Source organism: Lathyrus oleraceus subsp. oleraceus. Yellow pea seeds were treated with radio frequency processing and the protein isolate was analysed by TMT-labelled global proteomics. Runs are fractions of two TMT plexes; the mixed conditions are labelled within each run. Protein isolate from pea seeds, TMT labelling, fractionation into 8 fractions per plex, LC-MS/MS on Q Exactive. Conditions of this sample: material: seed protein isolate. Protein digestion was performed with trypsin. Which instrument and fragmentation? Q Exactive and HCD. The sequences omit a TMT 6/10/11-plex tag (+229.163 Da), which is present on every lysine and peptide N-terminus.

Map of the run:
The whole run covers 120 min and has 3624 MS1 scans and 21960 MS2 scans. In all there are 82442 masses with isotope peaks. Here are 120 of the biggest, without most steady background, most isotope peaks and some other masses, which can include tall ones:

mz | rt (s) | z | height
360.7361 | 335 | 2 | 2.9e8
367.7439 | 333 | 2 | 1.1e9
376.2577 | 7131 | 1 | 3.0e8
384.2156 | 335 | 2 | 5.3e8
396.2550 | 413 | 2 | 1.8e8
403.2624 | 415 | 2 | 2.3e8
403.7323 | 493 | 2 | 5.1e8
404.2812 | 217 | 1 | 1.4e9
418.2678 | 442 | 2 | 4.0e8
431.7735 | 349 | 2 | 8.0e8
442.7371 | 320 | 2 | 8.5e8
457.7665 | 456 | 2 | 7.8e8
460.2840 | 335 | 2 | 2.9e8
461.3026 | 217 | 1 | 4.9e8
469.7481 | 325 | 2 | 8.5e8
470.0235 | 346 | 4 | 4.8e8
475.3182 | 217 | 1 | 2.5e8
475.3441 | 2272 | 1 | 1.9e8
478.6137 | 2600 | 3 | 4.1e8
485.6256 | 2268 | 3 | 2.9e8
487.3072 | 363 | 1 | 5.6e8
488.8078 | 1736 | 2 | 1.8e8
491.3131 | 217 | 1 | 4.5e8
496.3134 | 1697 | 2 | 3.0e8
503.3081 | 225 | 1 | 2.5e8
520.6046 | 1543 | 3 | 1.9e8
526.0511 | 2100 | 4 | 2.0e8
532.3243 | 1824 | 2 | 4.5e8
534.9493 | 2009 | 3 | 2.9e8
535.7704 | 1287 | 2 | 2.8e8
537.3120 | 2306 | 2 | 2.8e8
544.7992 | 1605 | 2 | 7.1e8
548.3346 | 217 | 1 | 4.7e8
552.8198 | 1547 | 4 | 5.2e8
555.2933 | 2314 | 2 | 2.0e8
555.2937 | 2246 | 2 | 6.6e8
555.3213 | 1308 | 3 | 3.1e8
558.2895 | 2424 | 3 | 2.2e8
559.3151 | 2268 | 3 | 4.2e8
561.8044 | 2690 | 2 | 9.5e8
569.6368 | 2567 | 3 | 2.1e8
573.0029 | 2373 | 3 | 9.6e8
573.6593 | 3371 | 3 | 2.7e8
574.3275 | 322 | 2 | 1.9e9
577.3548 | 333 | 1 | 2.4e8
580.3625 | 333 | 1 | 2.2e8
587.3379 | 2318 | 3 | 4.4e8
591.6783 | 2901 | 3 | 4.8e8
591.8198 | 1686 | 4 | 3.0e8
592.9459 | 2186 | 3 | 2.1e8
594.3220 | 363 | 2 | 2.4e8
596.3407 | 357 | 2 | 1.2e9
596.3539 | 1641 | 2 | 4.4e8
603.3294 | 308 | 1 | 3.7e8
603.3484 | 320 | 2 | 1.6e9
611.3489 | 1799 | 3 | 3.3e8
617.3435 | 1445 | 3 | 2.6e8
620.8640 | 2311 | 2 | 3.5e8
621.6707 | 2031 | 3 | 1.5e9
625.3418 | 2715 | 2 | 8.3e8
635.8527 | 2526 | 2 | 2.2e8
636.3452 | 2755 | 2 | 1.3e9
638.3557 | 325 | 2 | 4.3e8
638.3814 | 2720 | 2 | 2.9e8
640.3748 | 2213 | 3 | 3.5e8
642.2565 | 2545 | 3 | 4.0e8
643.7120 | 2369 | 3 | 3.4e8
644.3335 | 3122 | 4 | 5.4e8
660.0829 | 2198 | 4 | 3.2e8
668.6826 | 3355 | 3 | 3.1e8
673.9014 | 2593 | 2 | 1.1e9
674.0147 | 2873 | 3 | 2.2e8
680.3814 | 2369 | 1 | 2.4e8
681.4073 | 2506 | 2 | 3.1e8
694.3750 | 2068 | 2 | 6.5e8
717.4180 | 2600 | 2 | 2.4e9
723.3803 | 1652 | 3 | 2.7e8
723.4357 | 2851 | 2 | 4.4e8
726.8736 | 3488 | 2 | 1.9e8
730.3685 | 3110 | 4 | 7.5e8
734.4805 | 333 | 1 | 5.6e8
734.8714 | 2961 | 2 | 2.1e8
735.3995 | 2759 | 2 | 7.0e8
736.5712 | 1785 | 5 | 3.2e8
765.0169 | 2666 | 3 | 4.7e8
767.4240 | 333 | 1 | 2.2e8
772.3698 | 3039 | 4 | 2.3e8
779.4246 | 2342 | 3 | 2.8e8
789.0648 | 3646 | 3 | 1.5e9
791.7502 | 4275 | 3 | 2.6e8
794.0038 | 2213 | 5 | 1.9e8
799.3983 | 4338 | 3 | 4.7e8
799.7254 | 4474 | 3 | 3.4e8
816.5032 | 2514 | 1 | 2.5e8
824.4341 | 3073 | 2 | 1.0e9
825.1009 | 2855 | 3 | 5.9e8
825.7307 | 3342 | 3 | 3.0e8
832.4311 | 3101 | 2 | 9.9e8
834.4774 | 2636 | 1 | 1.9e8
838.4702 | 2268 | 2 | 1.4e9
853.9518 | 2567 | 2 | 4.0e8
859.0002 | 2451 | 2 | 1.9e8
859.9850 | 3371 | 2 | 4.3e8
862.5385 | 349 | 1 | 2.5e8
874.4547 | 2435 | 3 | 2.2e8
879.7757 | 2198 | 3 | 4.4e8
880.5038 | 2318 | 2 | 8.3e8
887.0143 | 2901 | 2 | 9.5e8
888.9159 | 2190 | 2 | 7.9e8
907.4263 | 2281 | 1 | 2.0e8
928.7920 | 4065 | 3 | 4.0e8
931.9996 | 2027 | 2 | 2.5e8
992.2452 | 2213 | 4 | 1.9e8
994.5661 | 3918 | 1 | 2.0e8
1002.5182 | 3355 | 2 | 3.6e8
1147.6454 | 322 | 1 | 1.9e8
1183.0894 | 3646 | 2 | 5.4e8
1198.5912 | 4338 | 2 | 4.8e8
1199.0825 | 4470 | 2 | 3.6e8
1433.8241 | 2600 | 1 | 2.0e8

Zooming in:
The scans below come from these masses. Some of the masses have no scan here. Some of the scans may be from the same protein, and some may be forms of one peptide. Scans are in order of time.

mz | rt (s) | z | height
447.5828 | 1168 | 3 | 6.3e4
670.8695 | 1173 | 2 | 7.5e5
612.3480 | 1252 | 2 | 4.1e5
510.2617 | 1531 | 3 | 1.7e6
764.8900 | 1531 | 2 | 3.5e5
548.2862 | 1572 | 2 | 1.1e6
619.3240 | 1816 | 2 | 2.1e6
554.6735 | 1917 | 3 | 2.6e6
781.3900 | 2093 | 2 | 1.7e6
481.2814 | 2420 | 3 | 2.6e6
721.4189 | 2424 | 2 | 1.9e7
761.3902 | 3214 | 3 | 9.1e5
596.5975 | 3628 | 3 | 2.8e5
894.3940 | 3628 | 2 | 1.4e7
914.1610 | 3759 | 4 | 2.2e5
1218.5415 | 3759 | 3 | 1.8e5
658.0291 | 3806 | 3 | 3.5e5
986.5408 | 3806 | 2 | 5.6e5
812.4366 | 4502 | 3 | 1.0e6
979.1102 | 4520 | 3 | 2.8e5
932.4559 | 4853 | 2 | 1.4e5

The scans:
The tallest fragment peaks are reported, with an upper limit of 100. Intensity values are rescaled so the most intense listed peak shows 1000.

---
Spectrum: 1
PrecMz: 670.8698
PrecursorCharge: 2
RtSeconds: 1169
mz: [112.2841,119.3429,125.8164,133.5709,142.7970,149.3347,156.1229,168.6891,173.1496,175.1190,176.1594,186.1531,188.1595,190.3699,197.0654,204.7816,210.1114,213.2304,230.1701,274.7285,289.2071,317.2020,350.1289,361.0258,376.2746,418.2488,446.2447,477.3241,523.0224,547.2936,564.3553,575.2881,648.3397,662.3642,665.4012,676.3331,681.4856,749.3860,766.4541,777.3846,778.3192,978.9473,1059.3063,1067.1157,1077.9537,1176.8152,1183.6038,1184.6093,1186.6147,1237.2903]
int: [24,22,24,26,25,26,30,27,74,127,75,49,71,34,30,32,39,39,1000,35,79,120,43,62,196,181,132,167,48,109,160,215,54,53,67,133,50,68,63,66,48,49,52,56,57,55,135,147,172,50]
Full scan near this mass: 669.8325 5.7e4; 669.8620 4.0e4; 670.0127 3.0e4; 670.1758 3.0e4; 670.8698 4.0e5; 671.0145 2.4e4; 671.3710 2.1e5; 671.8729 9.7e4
Suggested sequence: SEETTSTK
Posterior probability: 99%
Protein: Probable UDP-arabinopyranose mutase 1 (UPTG, O04300)
Matched peaks: y1 376.2746 | y2 477.3241 | y3 564.3553 | y4 665.4012 | y5 766.4541 | b1 317.2020 | b2 446.2447 | b3 575.2881 | b4 676.3331 | b5 777.3846 | a1 289.2071 | a2 418.2488 | a3 547.2936 | a4 648.3397 | a5 749.3860 | prec-NH3++ 662.3642 | cleaved tag 230.1701

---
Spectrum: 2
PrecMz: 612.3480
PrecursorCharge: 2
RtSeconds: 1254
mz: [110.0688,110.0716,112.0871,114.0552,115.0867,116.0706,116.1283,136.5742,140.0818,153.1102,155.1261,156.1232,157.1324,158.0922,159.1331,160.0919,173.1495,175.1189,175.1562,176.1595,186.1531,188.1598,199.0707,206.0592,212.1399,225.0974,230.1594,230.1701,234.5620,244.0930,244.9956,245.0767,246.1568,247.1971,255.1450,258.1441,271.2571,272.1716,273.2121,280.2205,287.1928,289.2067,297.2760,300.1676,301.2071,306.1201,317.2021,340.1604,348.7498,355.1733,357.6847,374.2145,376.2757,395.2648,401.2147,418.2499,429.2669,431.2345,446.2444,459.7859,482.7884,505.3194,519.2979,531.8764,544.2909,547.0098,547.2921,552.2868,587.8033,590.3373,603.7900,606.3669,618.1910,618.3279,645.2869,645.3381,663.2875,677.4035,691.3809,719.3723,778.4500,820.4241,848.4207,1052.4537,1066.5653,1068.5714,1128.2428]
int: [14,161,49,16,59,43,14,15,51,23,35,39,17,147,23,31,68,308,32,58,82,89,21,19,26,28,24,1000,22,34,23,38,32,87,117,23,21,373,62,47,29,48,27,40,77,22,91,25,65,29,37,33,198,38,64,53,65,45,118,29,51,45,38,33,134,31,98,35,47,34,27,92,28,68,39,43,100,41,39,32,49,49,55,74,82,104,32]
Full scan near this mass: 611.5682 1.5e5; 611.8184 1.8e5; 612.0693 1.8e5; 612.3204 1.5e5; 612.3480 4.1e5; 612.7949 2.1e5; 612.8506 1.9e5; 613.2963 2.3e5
Suggested sequence: SETATEK
Posterior probability: 99%
Protein: Sulfite reductase [ferredoxin], chloroplastic (SIR, Q75NZ0)
Matched peaks: y1 376.2757 | y2 505.3194 | y3 606.3669 | y4 677.4035 | y5 778.4500 | b1 317.2021 | b2 446.2444 | b3 547.2921 | b4 618.3279 | b5 719.3723 | b6 848.4207 | a1 289.2067 | a2 418.2499 | a3 519.2979 | a4 590.3373 | a5 691.3809 | a6 820.4241 | cleaved tag 230.1701

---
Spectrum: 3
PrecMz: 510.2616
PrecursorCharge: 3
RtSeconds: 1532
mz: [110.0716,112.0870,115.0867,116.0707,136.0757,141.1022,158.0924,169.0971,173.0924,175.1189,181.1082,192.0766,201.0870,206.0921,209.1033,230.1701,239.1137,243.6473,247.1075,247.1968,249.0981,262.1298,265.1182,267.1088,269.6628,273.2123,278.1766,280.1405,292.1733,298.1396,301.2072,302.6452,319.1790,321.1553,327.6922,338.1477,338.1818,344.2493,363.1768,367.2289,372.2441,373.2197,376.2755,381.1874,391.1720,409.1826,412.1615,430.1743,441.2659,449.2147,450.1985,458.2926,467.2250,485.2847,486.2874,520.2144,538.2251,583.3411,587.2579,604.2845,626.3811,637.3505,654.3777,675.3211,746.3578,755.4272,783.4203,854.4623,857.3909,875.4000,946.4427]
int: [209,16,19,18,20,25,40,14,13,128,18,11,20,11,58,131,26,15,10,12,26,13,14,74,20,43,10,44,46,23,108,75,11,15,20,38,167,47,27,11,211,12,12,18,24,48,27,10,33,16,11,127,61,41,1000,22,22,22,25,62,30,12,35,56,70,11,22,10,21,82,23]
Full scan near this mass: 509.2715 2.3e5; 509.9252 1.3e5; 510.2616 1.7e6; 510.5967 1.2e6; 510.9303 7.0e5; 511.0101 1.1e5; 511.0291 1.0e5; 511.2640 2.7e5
Suggested sequence: AANPAEAAHEYR
Posterior probability: 99%
Protein: Uridine 5'-monophosphate synthase (KIW84_056101, A0A9D4WYE7)
Matched peaks: y1 175.1189 | y2 338.1818 | y3 467.2250 | y4 604.2845 | y4++ 302.6452 | y5 675.3211 | y6 746.3578 | y7 875.4000 | y8 946.4427 | b1 301.2072 | b2 372.2441 | b3 486.2874 | b4 583.3411 | b5 654.3777 | b6 783.4203 | b7 854.4623 | y1-NH3 158.0924 | y2-NH3 321.1553 | y3-H2O 449.2147 | y3-NH3 450.1985 | y4-NH3 587.2579 | y7-H2O 857.3909 | b5-NH3 637.3505 | a1 273.2123 | a2 344.2493 | a3 458.2926 | a5 626.3811 | a6 755.4272 | internal PA-CO 141.1022 | internal PA 169.0971 | internal AE-CO 173.0924 | internal AH-CO 181.1082 | internal AE 201.0870 | internal AH 209.1033 | internal HE-CO 239.1137 | internal HE-H2O 249.0981 | internal HE 267.1088 | internal AAH 280.1405 | internal PAE 298.1396 | internal AHE 338.1477 | internal EAAH 409.1826 | internal HEY-H2O 412.1615 | internal HEY 430.1743 | immonium H 110.0716 | immonium R-NH3 112.0870 | immonium Y 136.0757 | cleaved tag 230.1701

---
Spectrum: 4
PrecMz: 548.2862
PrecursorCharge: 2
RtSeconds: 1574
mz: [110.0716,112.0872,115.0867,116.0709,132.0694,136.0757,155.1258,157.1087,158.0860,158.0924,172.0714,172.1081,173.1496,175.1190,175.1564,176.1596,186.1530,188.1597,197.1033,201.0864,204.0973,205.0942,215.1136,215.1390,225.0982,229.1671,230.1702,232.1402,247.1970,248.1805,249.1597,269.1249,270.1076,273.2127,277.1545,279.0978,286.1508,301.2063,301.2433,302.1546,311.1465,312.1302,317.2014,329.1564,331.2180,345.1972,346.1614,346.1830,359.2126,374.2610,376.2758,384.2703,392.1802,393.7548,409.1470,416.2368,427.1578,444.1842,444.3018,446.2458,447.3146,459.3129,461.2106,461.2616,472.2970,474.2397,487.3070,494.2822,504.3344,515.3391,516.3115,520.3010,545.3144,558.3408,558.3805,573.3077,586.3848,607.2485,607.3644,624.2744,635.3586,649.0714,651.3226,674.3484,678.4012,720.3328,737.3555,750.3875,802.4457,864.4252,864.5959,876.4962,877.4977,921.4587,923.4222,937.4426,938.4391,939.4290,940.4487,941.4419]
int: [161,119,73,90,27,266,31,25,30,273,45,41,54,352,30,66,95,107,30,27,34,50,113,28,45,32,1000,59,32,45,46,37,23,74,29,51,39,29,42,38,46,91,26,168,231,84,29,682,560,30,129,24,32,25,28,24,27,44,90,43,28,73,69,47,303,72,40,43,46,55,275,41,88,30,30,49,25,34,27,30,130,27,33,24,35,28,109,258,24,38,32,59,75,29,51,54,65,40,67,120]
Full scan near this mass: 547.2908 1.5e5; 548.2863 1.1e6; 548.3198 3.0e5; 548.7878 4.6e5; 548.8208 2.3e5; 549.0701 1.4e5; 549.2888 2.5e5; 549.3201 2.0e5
Suggested sequence: ELYDNGR
Posterior probability: 99%
Protein: Cyclase-like protein 2 (KIW84_065898, A0A9D4WFZ1)
Matched peaks: y1 175.1190 | y2 232.1402 | y3 346.1830 | y4 461.2106 | y5 624.2744 | y6 737.3555 | b1 359.2126 | b2 472.2970 | b3 635.3586 | b4 750.3875 | b5 864.4252 | b6 921.4587 | y1-H2O 157.1087 | y1-NH3 158.0924 | y2-NH3 215.1136 | y3-NH3 329.1564 | y4-NH3 444.1842 | y5-NH3 607.2485 | y6-NH3 720.3328 | a1 331.2180 | a2 444.3018 | a3 607.3644 | internal NG 172.0714 | internal LY-CO 249.1597 | internal LY 277.1545 | internal YD 279.0978 | internal LYD 392.1802 | immonium R-NH3 112.0872 | immonium Y 136.0757 | cleaved tag 230.1702

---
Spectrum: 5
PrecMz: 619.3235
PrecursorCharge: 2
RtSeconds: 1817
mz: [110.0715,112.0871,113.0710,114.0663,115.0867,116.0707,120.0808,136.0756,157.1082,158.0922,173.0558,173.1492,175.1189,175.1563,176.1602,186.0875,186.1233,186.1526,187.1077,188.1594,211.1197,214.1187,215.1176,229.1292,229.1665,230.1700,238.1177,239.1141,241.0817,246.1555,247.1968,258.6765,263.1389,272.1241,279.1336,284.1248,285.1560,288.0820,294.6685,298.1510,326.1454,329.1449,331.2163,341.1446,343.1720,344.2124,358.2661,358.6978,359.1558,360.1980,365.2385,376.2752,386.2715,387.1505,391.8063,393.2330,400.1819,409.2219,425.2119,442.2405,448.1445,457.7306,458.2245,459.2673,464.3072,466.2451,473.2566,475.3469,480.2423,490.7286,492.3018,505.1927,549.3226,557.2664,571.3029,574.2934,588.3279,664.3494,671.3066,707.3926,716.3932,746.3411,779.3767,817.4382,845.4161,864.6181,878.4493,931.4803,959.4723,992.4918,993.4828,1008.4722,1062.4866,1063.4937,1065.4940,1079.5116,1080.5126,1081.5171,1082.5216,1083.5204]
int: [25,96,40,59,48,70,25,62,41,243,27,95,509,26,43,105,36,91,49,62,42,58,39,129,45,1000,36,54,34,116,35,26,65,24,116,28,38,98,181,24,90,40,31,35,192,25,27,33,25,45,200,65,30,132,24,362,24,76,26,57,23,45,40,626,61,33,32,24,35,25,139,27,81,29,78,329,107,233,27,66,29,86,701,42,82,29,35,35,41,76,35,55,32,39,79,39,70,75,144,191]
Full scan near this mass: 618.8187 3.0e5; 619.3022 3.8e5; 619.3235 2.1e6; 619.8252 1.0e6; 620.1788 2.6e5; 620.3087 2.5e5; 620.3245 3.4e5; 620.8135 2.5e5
Suggested sequence: YVGDDVNAR
Posterior probability: 99%
Protein: Annexin (KIW84_044884, A0A9D4XMD3)
Matched peaks: y1 175.1189 | y2 246.1555 | y3 360.1980 | y4 459.2673 | y5 574.2934 | y7 746.3411 | y8 845.4161 | b1 393.2330 | b2 492.3018 | b3 549.3226 | b4 664.3494 | b5 779.3767 | b6 878.4493 | b7 992.4918 | y1-H2O 157.1082 | y1-NH3 158.0922 | y2-NH3 229.1292 | y3-NH3 343.1720 | y4-NH3 442.2405 | y5-NH3 557.2664 | y5-NH3++ 279.1336 | y6-H2O 671.3066 | a1 365.2385 | a2 464.3072 | internal GD 173.0558 | internal NA 186.0875 | internal VN-CO 186.1233 | internal VN 214.1187 | internal VGD 272.1241 | internal VNA 285.1560 | internal GDD 288.0820 | internal DVN 329.1449 | internal VGDD 387.1505 | internal DVNA 400.1819 | immonium R-NH3 112.0871 | immonium Y 136.0756 | cleaved tag 230.1700

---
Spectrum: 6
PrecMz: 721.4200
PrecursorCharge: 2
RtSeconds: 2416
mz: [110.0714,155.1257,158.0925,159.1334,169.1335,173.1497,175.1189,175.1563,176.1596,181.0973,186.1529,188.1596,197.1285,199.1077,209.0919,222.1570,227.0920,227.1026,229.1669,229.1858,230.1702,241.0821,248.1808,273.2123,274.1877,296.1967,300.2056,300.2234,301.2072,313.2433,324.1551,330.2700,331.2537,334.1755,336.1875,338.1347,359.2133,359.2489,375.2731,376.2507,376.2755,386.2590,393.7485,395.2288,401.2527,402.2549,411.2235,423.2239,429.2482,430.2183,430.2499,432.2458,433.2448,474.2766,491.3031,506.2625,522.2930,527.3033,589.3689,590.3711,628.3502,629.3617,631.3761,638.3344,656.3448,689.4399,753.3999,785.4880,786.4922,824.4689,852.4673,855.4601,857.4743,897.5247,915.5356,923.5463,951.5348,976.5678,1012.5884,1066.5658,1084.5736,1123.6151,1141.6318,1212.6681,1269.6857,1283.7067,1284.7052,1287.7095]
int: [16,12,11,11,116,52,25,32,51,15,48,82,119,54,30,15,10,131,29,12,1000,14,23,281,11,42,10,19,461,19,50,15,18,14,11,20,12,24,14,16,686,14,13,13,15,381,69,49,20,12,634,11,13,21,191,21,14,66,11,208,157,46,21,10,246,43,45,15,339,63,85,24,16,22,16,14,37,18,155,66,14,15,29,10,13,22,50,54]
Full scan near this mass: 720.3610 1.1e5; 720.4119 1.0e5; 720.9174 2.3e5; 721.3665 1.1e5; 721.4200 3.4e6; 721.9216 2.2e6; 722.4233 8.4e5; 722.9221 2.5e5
Suggested sequence: AEPEPVVDK
Posterior probability: 99%
Protein: Uncharacterized protein (KIW84_051073, A0A9D5ADD6)
Matched peaks: y1 376.2755 | y2 491.3031 | y3 590.3711 | y4 689.4399 | y5 786.4922 | y5++ 393.7485 | y6 915.5356 | y7 1012.5884 | y8 1141.6318 | b1 301.2072 | b2 430.2499 | b3 527.3033 | b4 656.3448 | b5 753.3999 | b6 852.4673 | b7 951.5348 | b8 1066.5658 | y1-NH3 359.2489 | y2-NH3 474.2766 | y6-H2O 897.5247 | y8-H2O 1123.6151 | b4-H2O 638.3344 | a1 273.2123 | a2 402.2549 | a4 628.3502 | a6 824.4689 | a7 923.5463 | internal PV-CO 169.1335 | internal PV 197.1285 | internal EP-CO 199.1077 | internal EP-H2O 209.0919 | internal EP 227.1026 | internal PVV 296.1967 | internal PEP 324.1551 | internal PVVD 411.2235 | internal PEPV 423.2239 | internal PEPVV 522.2930 | cleaved tag 230.1702

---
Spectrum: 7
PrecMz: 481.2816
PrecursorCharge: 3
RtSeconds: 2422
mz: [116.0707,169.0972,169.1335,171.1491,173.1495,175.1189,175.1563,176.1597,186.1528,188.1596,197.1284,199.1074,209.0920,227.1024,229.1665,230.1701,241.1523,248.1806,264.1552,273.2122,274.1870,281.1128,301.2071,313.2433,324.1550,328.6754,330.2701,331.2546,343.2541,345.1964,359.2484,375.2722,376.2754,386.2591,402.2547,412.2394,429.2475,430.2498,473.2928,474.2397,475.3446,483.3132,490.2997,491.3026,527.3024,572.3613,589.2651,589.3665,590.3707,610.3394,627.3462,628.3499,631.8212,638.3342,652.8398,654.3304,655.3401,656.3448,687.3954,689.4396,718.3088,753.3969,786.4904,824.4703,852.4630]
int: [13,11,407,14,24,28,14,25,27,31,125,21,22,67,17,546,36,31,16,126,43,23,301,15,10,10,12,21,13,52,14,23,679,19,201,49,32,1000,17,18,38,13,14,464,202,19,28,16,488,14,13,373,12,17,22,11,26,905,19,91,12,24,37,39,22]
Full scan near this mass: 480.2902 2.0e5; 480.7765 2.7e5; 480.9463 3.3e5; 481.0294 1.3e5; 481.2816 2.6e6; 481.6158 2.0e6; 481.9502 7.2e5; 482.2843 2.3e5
The same neutral mass as scan 6, at another charge and at about the same time. Recurring here: that scan's b4, b5, b6, y1, y2, y3, y4 and y5.
Suggested sequence: AEPEPVVDK
Posterior probability: 99%
Protein: Uncharacterized protein (KIW84_051073, A0A9D5ADD6)
Matched peaks: y1 376.2754 | y2 491.3026 | y3 590.3707 | y4 689.4396 | y5 786.4904 | b1 301.2071 | b2 430.2498 | b3 527.3024 | b4 656.3448 | b5 753.3969 | b6 852.4630 | y1-NH3 359.2484 | y2-H2O 473.2928 | y3-H2O 572.3613 | b2-H2O 412.2394 | b4-H2O 638.3342 | a1 273.2122 | a2 402.2547 | a4 628.3499 | a6 824.4703 | internal PV-CO 169.1335 | internal PV 197.1284 | internal EP-CO 199.1074 | internal EP-H2O 209.0920 | internal EP 227.1024 | internal PEP 324.1550 | cleaved tag 230.1701

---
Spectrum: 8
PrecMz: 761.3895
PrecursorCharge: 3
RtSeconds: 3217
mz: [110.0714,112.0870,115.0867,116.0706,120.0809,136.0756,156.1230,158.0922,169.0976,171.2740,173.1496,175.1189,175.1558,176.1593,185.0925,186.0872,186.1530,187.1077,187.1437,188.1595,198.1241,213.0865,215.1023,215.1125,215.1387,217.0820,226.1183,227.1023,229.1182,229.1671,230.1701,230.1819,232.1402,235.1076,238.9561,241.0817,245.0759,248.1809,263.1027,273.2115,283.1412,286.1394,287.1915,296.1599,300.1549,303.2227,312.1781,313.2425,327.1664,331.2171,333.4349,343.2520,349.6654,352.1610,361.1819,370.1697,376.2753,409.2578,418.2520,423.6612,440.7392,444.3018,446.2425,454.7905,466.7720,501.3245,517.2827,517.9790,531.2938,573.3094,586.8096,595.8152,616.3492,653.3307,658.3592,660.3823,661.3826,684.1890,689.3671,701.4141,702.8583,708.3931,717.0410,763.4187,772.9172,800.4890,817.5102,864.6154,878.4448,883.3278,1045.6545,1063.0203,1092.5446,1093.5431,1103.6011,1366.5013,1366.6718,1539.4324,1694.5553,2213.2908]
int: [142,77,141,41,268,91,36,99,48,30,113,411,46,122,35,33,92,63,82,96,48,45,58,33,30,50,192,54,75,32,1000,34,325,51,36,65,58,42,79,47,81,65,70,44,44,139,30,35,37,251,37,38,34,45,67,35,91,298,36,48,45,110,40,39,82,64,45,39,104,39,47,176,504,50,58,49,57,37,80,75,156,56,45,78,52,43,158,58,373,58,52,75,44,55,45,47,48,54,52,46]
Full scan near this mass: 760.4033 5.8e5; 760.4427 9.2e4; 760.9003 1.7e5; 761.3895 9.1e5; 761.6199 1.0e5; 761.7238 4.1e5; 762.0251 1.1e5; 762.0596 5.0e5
Suggested sequence: TIGDFDVDEEDVKEGR
Posterior probability: 99%
Protein: HMA domain-containing protein (KIW84_040922, A0A9D5ANN7)
Matched peaks: y1 175.1189 | y2 232.1402 | y3 361.1819 | y5 817.5102 | y5++ 409.2578 | y6++ 466.7720 | y7++ 531.2938 | y8++ 595.8152 | y9++ 653.3307 | y10++ 702.8583 | b1 331.2171 | b2 444.3018 | b3 501.3245 | b4 616.3492 | b5 763.4187 | b6 878.4448 | b8 1092.5446 | y1-NH3 158.0922 | y2-NH3 215.1125 | y4-NH3 701.4141 | y5-NH3 800.4890 | y8-H2O++ 586.8096 | a1 303.2227 | internal DV-CO 187.1077 | internal DV 215.1023 | internal DE-CO 217.0820 | internal DF-CO 235.1076 | internal DE 245.0759 | internal DF 263.1027 | internal IGD 286.1394 | immonium R-NH3 112.0870 | immonium F 120.0809 | cleaved tag 230.1701 | b8 13C 1093.5431

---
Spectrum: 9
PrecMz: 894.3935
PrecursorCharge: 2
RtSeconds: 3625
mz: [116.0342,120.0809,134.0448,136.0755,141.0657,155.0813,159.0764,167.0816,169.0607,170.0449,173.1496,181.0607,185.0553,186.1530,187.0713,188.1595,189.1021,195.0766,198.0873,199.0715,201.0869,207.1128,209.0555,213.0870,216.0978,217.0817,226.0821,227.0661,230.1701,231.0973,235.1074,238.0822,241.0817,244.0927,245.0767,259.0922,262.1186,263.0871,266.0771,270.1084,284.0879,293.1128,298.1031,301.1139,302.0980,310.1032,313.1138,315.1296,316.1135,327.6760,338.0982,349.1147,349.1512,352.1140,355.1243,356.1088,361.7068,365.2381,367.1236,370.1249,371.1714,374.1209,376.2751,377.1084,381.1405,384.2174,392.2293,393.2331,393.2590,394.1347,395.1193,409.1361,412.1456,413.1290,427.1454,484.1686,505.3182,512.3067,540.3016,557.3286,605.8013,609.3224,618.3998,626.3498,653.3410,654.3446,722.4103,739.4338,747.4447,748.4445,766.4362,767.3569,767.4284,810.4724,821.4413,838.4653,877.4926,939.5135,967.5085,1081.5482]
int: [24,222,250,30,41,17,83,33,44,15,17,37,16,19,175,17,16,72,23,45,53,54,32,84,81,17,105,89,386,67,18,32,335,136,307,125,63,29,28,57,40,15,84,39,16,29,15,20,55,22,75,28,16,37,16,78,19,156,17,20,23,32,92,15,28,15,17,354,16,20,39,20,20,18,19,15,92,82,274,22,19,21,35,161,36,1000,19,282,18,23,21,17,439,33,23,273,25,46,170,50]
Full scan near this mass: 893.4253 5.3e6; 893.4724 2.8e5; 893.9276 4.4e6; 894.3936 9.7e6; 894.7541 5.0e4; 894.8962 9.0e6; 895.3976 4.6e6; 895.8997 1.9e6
Suggested sequence: YFNIAENEGEEED
Posterior probability: 99%
Protein: Large ribosomal subunit protein eL22 (KIW84_064087, A0A9D4W9C9)
Matched peaks: y1 134.0448 | y2 263.0871 | b1 393.2331 | b2 540.3016 | b3 654.3446 | b4 767.4284 | b5 838.4653 | b6 967.5085 | b7 1081.5482 | y1-H2O 116.0342 | y2-H2O 245.0767 | y3-H2O 374.1209 | b5-NH3 821.4413 | a1 365.2381 | a2 512.3067 | a3 626.3498 | a4 739.4338 | a5 810.4724 | a6 939.5135 | internal EG-CO 159.0764 | internal EG-H2O 169.0607 | internal EG 187.0713 | internal AE 201.0869 | internal EN-CO 216.0978 | internal EN-H2O 226.0821 | internal EE-CO 231.0973 | internal EE-H2O 241.0817 | internal EN 244.0927 | internal EE 259.0922 | internal FN 262.1186 | internal EGE-H2O 298.1031 | internal NEG 301.1139 | internal AEN 315.1296 | internal EGE 316.1135 | immonium F 120.0809 | immonium Y 136.0755 | cleaved tag 230.1701

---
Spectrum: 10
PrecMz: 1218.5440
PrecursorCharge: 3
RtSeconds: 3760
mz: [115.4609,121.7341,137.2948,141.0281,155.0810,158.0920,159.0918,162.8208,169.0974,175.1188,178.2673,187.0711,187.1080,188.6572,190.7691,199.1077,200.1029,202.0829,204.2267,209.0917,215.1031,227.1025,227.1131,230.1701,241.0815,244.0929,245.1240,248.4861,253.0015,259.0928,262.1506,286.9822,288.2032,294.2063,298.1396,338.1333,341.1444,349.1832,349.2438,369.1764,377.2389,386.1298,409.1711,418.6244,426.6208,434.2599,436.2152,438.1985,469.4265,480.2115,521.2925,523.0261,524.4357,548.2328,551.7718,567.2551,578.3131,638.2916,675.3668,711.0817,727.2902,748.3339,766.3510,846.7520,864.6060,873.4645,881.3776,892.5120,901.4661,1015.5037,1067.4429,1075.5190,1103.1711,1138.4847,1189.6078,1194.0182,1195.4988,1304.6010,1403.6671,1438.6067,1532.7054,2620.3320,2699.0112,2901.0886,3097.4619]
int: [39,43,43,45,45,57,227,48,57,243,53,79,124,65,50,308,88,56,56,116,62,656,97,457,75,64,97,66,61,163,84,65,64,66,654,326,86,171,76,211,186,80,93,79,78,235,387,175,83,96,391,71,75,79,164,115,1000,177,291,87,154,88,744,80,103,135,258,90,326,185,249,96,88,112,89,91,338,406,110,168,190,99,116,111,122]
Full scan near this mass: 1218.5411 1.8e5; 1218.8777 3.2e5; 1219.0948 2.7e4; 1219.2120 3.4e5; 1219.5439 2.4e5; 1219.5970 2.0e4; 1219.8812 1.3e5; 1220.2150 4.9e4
Suggested sequence: FGSGPPENSSDVEEPEAASVGWGAGEDGAAMSSSR
Posterior probability: 99%
Protein: CAF17 C-terminal domain-containing protein (KIW84_053308, A0A9D4WSW5)
Matched peaks: y1 175.1188 | y2 262.1506 | y3 349.1832 | y4 436.2152 | y5 567.2551 | y6 638.2916 | y8 766.3510 | y9 881.3776 | y11 1067.4429 | y12 1138.4847 | y13 1195.4988 | y15 1438.6067 | b1 377.2389 | b2 434.2599 | b3 521.2925 | b4 578.3131 | b5 675.3668 | b7 901.4661 | b8 1015.5037 | b11 1304.6010 | b12 1403.6671 | b13 1532.7054 | y1-NH3 158.0920 | y2-NH3 245.1240 | y8-H2O 748.3339 | a1 349.2438 | a7 873.4645 | internal GP 155.0810 | internal SV-H2O 169.0974 | internal GE 187.0711 | internal SV 187.1080 | internal PE-CO 199.1077 | internal GAA 200.1029 | internal NS 202.0829 | internal PE-H2O 209.0917 | internal DV 215.1031 | internal PE 227.1025 | internal EE-H2O 241.0815 | internal EN 244.0929 | internal EE 259.0928 | internal PEA 298.1396 | internal PEN 341.1444 | internal PEAA 369.1764 | internal PPEN 438.1985 | immonium W 159.0918 | cleaved tag 230.1701

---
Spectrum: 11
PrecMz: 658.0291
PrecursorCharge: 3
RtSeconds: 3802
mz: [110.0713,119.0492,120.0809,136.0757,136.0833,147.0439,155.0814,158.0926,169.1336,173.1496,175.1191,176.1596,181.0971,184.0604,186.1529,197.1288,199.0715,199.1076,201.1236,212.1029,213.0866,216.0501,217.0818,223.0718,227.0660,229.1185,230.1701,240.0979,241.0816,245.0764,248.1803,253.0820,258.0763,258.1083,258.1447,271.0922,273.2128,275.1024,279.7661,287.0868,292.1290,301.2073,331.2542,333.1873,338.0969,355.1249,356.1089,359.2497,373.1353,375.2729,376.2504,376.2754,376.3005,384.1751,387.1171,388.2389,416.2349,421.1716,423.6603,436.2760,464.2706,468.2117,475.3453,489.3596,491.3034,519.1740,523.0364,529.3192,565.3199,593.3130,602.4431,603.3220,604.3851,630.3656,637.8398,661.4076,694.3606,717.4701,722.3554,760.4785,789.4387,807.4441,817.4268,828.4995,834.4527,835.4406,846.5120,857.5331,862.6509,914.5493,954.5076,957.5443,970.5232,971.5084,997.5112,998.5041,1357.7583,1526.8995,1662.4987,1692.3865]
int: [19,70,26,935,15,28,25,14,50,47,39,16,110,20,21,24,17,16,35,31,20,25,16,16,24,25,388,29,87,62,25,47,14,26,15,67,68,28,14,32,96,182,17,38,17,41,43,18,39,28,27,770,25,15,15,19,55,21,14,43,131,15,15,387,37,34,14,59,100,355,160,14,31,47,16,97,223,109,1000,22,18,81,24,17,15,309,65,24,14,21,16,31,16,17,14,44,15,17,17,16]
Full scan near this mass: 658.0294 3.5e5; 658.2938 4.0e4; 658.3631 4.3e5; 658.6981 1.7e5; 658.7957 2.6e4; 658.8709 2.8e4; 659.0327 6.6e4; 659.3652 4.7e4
Suggested sequence: AYEEIYQEDLIK
Posterior probability: 99%
Protein: Annexin (KIW84_044884, A0A9D4XMD3)
Matched peaks: y1 376.2754 | y2 489.3596 | y3 602.4431 | y4 717.4701 | y5 846.5120 | b1 301.2073 | b2 464.2706 | b3 593.3130 | b4 722.3554 | b5 835.4406 | b6 998.5041 | y1-NH3 359.2497 | y5-H2O 828.4995 | y6-NH3 957.5443 | b5-H2O 817.4268 | a1 273.2128 | a2 436.2760 | a3 565.3199 | a4 694.3606 | a5 807.4441 | internal DL-CO 201.1236 | internal ED-CO 217.0818 | internal ED-H2O 227.0660 | internal DL 229.1185 | internal QE-H2O 240.0979 | internal ED 245.0764 | internal QE 258.1083 | internal YQ 292.1290 | internal QED-H2O 355.1249 | internal QED 373.1353 | internal YQE 421.1716 | immonium Y 136.0757 | cleaved tag 230.1701

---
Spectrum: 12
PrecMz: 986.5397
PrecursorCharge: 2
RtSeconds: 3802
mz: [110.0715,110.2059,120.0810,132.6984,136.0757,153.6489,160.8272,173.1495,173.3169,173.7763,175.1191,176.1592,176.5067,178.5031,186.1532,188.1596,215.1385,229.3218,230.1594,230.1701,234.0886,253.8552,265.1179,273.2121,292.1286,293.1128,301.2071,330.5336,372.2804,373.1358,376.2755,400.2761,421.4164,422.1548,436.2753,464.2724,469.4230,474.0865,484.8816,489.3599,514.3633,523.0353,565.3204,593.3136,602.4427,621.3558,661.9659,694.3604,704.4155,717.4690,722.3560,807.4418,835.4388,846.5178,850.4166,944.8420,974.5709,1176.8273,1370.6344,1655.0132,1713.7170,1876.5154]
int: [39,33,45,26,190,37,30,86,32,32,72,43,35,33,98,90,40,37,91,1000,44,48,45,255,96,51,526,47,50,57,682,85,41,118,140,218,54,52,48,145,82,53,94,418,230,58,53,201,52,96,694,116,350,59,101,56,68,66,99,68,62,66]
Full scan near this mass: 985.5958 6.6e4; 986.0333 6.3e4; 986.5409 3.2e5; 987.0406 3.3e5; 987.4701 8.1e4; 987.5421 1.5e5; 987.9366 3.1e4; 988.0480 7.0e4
The same neutral mass as scan 11, in a different charge state and at about the same time. Shared peaks include that scan's b3, b4, b5, y1, y2, y3, y4 and y5.
Suggested sequence: AYEEIYQEDLIK
Posterior probability: 99%
Protein: Annexin (KIW84_044884, A0A9D4XMD3)
Matched peaks: y1 376.2755 | y2 489.3599 | y3 602.4427 | y4 717.4690 | y5 846.5178 | y6 974.5709 | b1 301.2071 | b2 464.2724 | b3 593.3136 | b4 722.3560 | b5 835.4388 | b9 1370.6344 | a1 273.2121 | a2 436.2753 | a3 565.3204 | a4 694.3604 | a5 807.4418 | internal YE-CO 265.1179 | internal YQ 292.1286 | internal YE 293.1128 | internal QED 373.1358 | internal YEE 422.1548 | immonium Y 136.0757 | cleaved tag 230.1701

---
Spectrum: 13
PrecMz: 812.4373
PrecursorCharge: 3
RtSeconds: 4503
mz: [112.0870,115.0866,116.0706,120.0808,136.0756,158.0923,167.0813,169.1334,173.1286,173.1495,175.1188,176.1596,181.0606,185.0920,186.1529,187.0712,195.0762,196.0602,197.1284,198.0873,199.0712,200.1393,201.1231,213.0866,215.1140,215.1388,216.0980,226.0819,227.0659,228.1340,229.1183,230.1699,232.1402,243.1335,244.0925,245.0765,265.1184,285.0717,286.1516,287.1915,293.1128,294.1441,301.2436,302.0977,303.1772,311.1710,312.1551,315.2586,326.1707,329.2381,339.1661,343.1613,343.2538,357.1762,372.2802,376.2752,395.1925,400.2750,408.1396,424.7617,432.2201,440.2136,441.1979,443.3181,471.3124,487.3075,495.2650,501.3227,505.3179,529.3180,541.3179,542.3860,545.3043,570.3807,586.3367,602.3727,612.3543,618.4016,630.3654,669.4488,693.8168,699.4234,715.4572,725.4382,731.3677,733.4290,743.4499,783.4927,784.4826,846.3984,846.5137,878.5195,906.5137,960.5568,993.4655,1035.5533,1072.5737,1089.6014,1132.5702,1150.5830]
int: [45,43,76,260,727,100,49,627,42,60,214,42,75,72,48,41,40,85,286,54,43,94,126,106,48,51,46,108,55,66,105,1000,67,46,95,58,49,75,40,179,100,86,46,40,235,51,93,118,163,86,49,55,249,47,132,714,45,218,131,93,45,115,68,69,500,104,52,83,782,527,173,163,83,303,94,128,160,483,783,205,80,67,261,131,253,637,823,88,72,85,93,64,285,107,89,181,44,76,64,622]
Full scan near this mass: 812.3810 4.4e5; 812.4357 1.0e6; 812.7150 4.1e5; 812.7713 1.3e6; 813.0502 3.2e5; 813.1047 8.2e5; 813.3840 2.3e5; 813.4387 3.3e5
Suggested sequence: GIETLYEDPVENIDIEK
Posterior probability: 99%
Protein: monodehydroascorbate reductase (NADH) (KIW84_070820, A0A9D4ZSE2)
Matched peaks: y1 376.2752 | y2 505.3179 | y3 618.4016 | y4 733.4290 | y5 846.5137 | y6 960.5568 | y7 1089.6014 | y7++ 545.3043 | b1 287.1915 | b2 400.2750 | b3 529.3180 | b4 630.3654 | b5 743.4499 | b6 906.5137 | b7 1035.5533 | b8 1150.5830 | y2-H2O 487.3075 | y7-NH3 1072.5737 | b4-H2O 612.3543 | b5-H2O 725.4382 | b8-H2O 1132.5702 | a2 372.2802 | a3 501.3227 | a4 602.3727 | a5 715.4572 | a6 878.5195 | internal PV-CO 169.1334 | internal DP-CO 185.0920 | internal PV 197.1284 | internal NI-CO 200.1393 | internal VE-CO 201.1231 | internal DP 213.0866 | internal TL 215.1388 | internal EN-CO 216.0980 | internal EN-H2O 226.0819 | internal ED-H2O 227.0659 | internal NI 228.1340 | internal VE 229.1183 | internal IE 243.1335 | internal EN 244.0925 | internal ED 245.0765 | internal YE-CO 265.1184 | internal YE 293.1128 | internal DPV 312.1551 | internal PVE 326.1707 | internal ENI-H2O 339.1661 | internal VEN 343.1613 | internal ENI 357.1762 | internal YED 408.1396 | internal PVEN 440.2136 | internal EDPV 441.1979 | immonium Y 136.0756 | cleaved tag 230.1699

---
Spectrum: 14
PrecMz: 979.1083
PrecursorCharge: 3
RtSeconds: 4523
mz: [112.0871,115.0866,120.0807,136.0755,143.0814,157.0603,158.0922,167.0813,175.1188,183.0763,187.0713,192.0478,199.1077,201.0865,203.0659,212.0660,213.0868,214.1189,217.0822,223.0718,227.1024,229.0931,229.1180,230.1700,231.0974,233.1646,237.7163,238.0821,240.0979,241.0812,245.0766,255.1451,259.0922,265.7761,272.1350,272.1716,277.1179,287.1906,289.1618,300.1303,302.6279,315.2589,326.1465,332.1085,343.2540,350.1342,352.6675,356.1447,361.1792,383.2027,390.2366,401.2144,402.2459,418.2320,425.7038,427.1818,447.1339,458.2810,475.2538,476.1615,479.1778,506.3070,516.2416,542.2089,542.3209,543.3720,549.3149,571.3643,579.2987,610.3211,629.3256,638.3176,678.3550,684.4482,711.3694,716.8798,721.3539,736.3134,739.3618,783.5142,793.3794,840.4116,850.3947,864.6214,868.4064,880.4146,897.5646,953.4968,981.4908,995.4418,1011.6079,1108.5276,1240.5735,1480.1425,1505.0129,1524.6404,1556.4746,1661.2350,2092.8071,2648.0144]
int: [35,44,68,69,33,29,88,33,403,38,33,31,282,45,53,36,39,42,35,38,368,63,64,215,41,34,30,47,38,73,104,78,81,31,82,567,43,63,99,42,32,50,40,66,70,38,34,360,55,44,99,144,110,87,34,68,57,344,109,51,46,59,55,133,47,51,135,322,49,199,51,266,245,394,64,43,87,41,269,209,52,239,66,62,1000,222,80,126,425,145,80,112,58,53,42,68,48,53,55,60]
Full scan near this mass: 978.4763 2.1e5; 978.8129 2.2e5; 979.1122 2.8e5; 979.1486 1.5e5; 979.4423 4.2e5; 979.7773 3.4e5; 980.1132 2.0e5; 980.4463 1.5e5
Suggested sequence: GMGYTELPEEADSSMLDSDEFLNR
Posterior probability: 99%
Protein: Uncharacterized protein (KIW84_025266, A0A9D4YK31)
Matched peaks: y1 175.1188 | y2 289.1618 | y3 402.2459 | y4 549.3149 | y5 678.3550 | y6 793.3794 | y7 880.4146 | y8 995.4418 | y9 1108.5276 | b1 287.1906 | b2 418.2320 | b3 475.2538 | b4 638.3176 | b5 739.3618 | b6 868.4064 | b7 981.4908 | y1-NH3 158.0922 | y2-NH3 272.1350 | b5-H2O 721.3539 | b6-H2O 850.3947 | a2 390.2366 | a4 610.3211 | a5 711.3694 | a6 840.4116 | a7 953.4968 | internal SDE 332.1085 | internal PEE 356.1447 | internal PEEA 427.1818 | internal DSDE 447.1339 | internal SDEF 479.1778 | internal PEEAD 542.2089 | immonium R-NH3 112.0871 | immonium F 120.0807 | immonium Y 136.0755 | cleaved tag 230.1700

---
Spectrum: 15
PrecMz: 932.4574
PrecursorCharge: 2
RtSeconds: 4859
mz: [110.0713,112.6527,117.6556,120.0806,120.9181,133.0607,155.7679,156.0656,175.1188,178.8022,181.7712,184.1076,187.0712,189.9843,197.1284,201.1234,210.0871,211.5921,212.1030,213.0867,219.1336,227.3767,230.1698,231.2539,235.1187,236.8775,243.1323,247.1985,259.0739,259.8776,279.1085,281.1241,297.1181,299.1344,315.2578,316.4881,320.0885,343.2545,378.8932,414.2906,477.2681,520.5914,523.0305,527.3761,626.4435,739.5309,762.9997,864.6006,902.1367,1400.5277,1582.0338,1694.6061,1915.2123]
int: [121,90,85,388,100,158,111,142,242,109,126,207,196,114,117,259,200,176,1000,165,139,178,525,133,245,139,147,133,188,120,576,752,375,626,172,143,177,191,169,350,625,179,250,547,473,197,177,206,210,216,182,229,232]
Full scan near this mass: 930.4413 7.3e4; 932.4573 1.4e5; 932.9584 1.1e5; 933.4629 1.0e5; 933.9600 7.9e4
Suggested sequence: unassigned

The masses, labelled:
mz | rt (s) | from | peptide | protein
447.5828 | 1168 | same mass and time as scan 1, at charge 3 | SEETTSTK | UPTG
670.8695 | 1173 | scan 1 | SEETTSTK | UPTG
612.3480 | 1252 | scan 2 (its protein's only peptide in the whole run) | SETATEK | SIR (rests on one peptide)
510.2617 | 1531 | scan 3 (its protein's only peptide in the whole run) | AANPAEAAHEYR | Uridine 5'-monophosphate synthase (A0A9D4WYE7) (rests on one peptide)
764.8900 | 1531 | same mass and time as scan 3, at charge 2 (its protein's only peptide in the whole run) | AANPAEAAHEYR | Uridine 5'-monophosphate synthase (A0A9D4WYE7) (rests on one peptide)
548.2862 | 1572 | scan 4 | ELYDNGR | Cyclase-like protein 2 (A0A9D4WFZ1)
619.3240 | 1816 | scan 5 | YVGDDVNAR | Annexin (A0A9D4XMD3)
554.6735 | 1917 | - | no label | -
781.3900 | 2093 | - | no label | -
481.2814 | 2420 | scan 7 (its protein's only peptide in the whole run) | AEPEPVVDK | Uncharacterized protein (A0A9D5ADD6) (rests on one peptide)
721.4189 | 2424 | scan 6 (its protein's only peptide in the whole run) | AEPEPVVDK | Uncharacterized protein (A0A9D5ADD6) (rests on one peptide)
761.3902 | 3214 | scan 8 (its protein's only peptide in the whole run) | TIGDFDVDEEDVKEGR | HMA domain-containing protein (A0A9D5ANN7) (rests on one peptide)
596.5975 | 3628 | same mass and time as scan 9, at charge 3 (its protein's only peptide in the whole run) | YFNIAENEGEEED | Large ribosomal subunit protein eL22 (A0A9D4W9C9) (rests on one peptide)
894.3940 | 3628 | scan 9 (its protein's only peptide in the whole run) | YFNIAENEGEEED | Large ribosomal subunit protein eL22 (A0A9D4W9C9) (rests on one peptide)
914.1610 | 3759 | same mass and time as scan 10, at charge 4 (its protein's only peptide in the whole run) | FGSGPPENSSDVEEPEAASVGWGAGEDGAAMSSSR | CAF17 C-terminal domain-containing protein (A0A9D4WSW5) (rests on one peptide)
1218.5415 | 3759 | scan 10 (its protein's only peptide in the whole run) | FGSGPPENSSDVEEPEAASVGWGAGEDGAAMSSSR | CAF17 C-terminal domain-containing protein (A0A9D4WSW5) (rests on one peptide)
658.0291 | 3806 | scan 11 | AYEEIYQEDLIK | Annexin (A0A9D4XMD3)
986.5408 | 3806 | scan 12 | AYEEIYQEDLIK | Annexin (A0A9D4XMD3)
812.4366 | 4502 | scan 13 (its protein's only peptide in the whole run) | GIETLYEDPVENIDIEK | monodehydroascorbate reductase (NADH) (A0A9D4ZSE2) (rests on one peptide)
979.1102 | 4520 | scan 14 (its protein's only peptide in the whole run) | GMGYTELPEEADSSMLDSDEFLNR | Uncharacterized protein (A0A9D4YK31) (rests on one peptide)
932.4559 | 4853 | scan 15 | no label | -

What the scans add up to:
- Scans 5, 11 and 12: 2 peptides of Annexin (KIW84_044884, A0A9D4XMD3). These scans cover residues 51-62 and 156-164 of its 313 residues.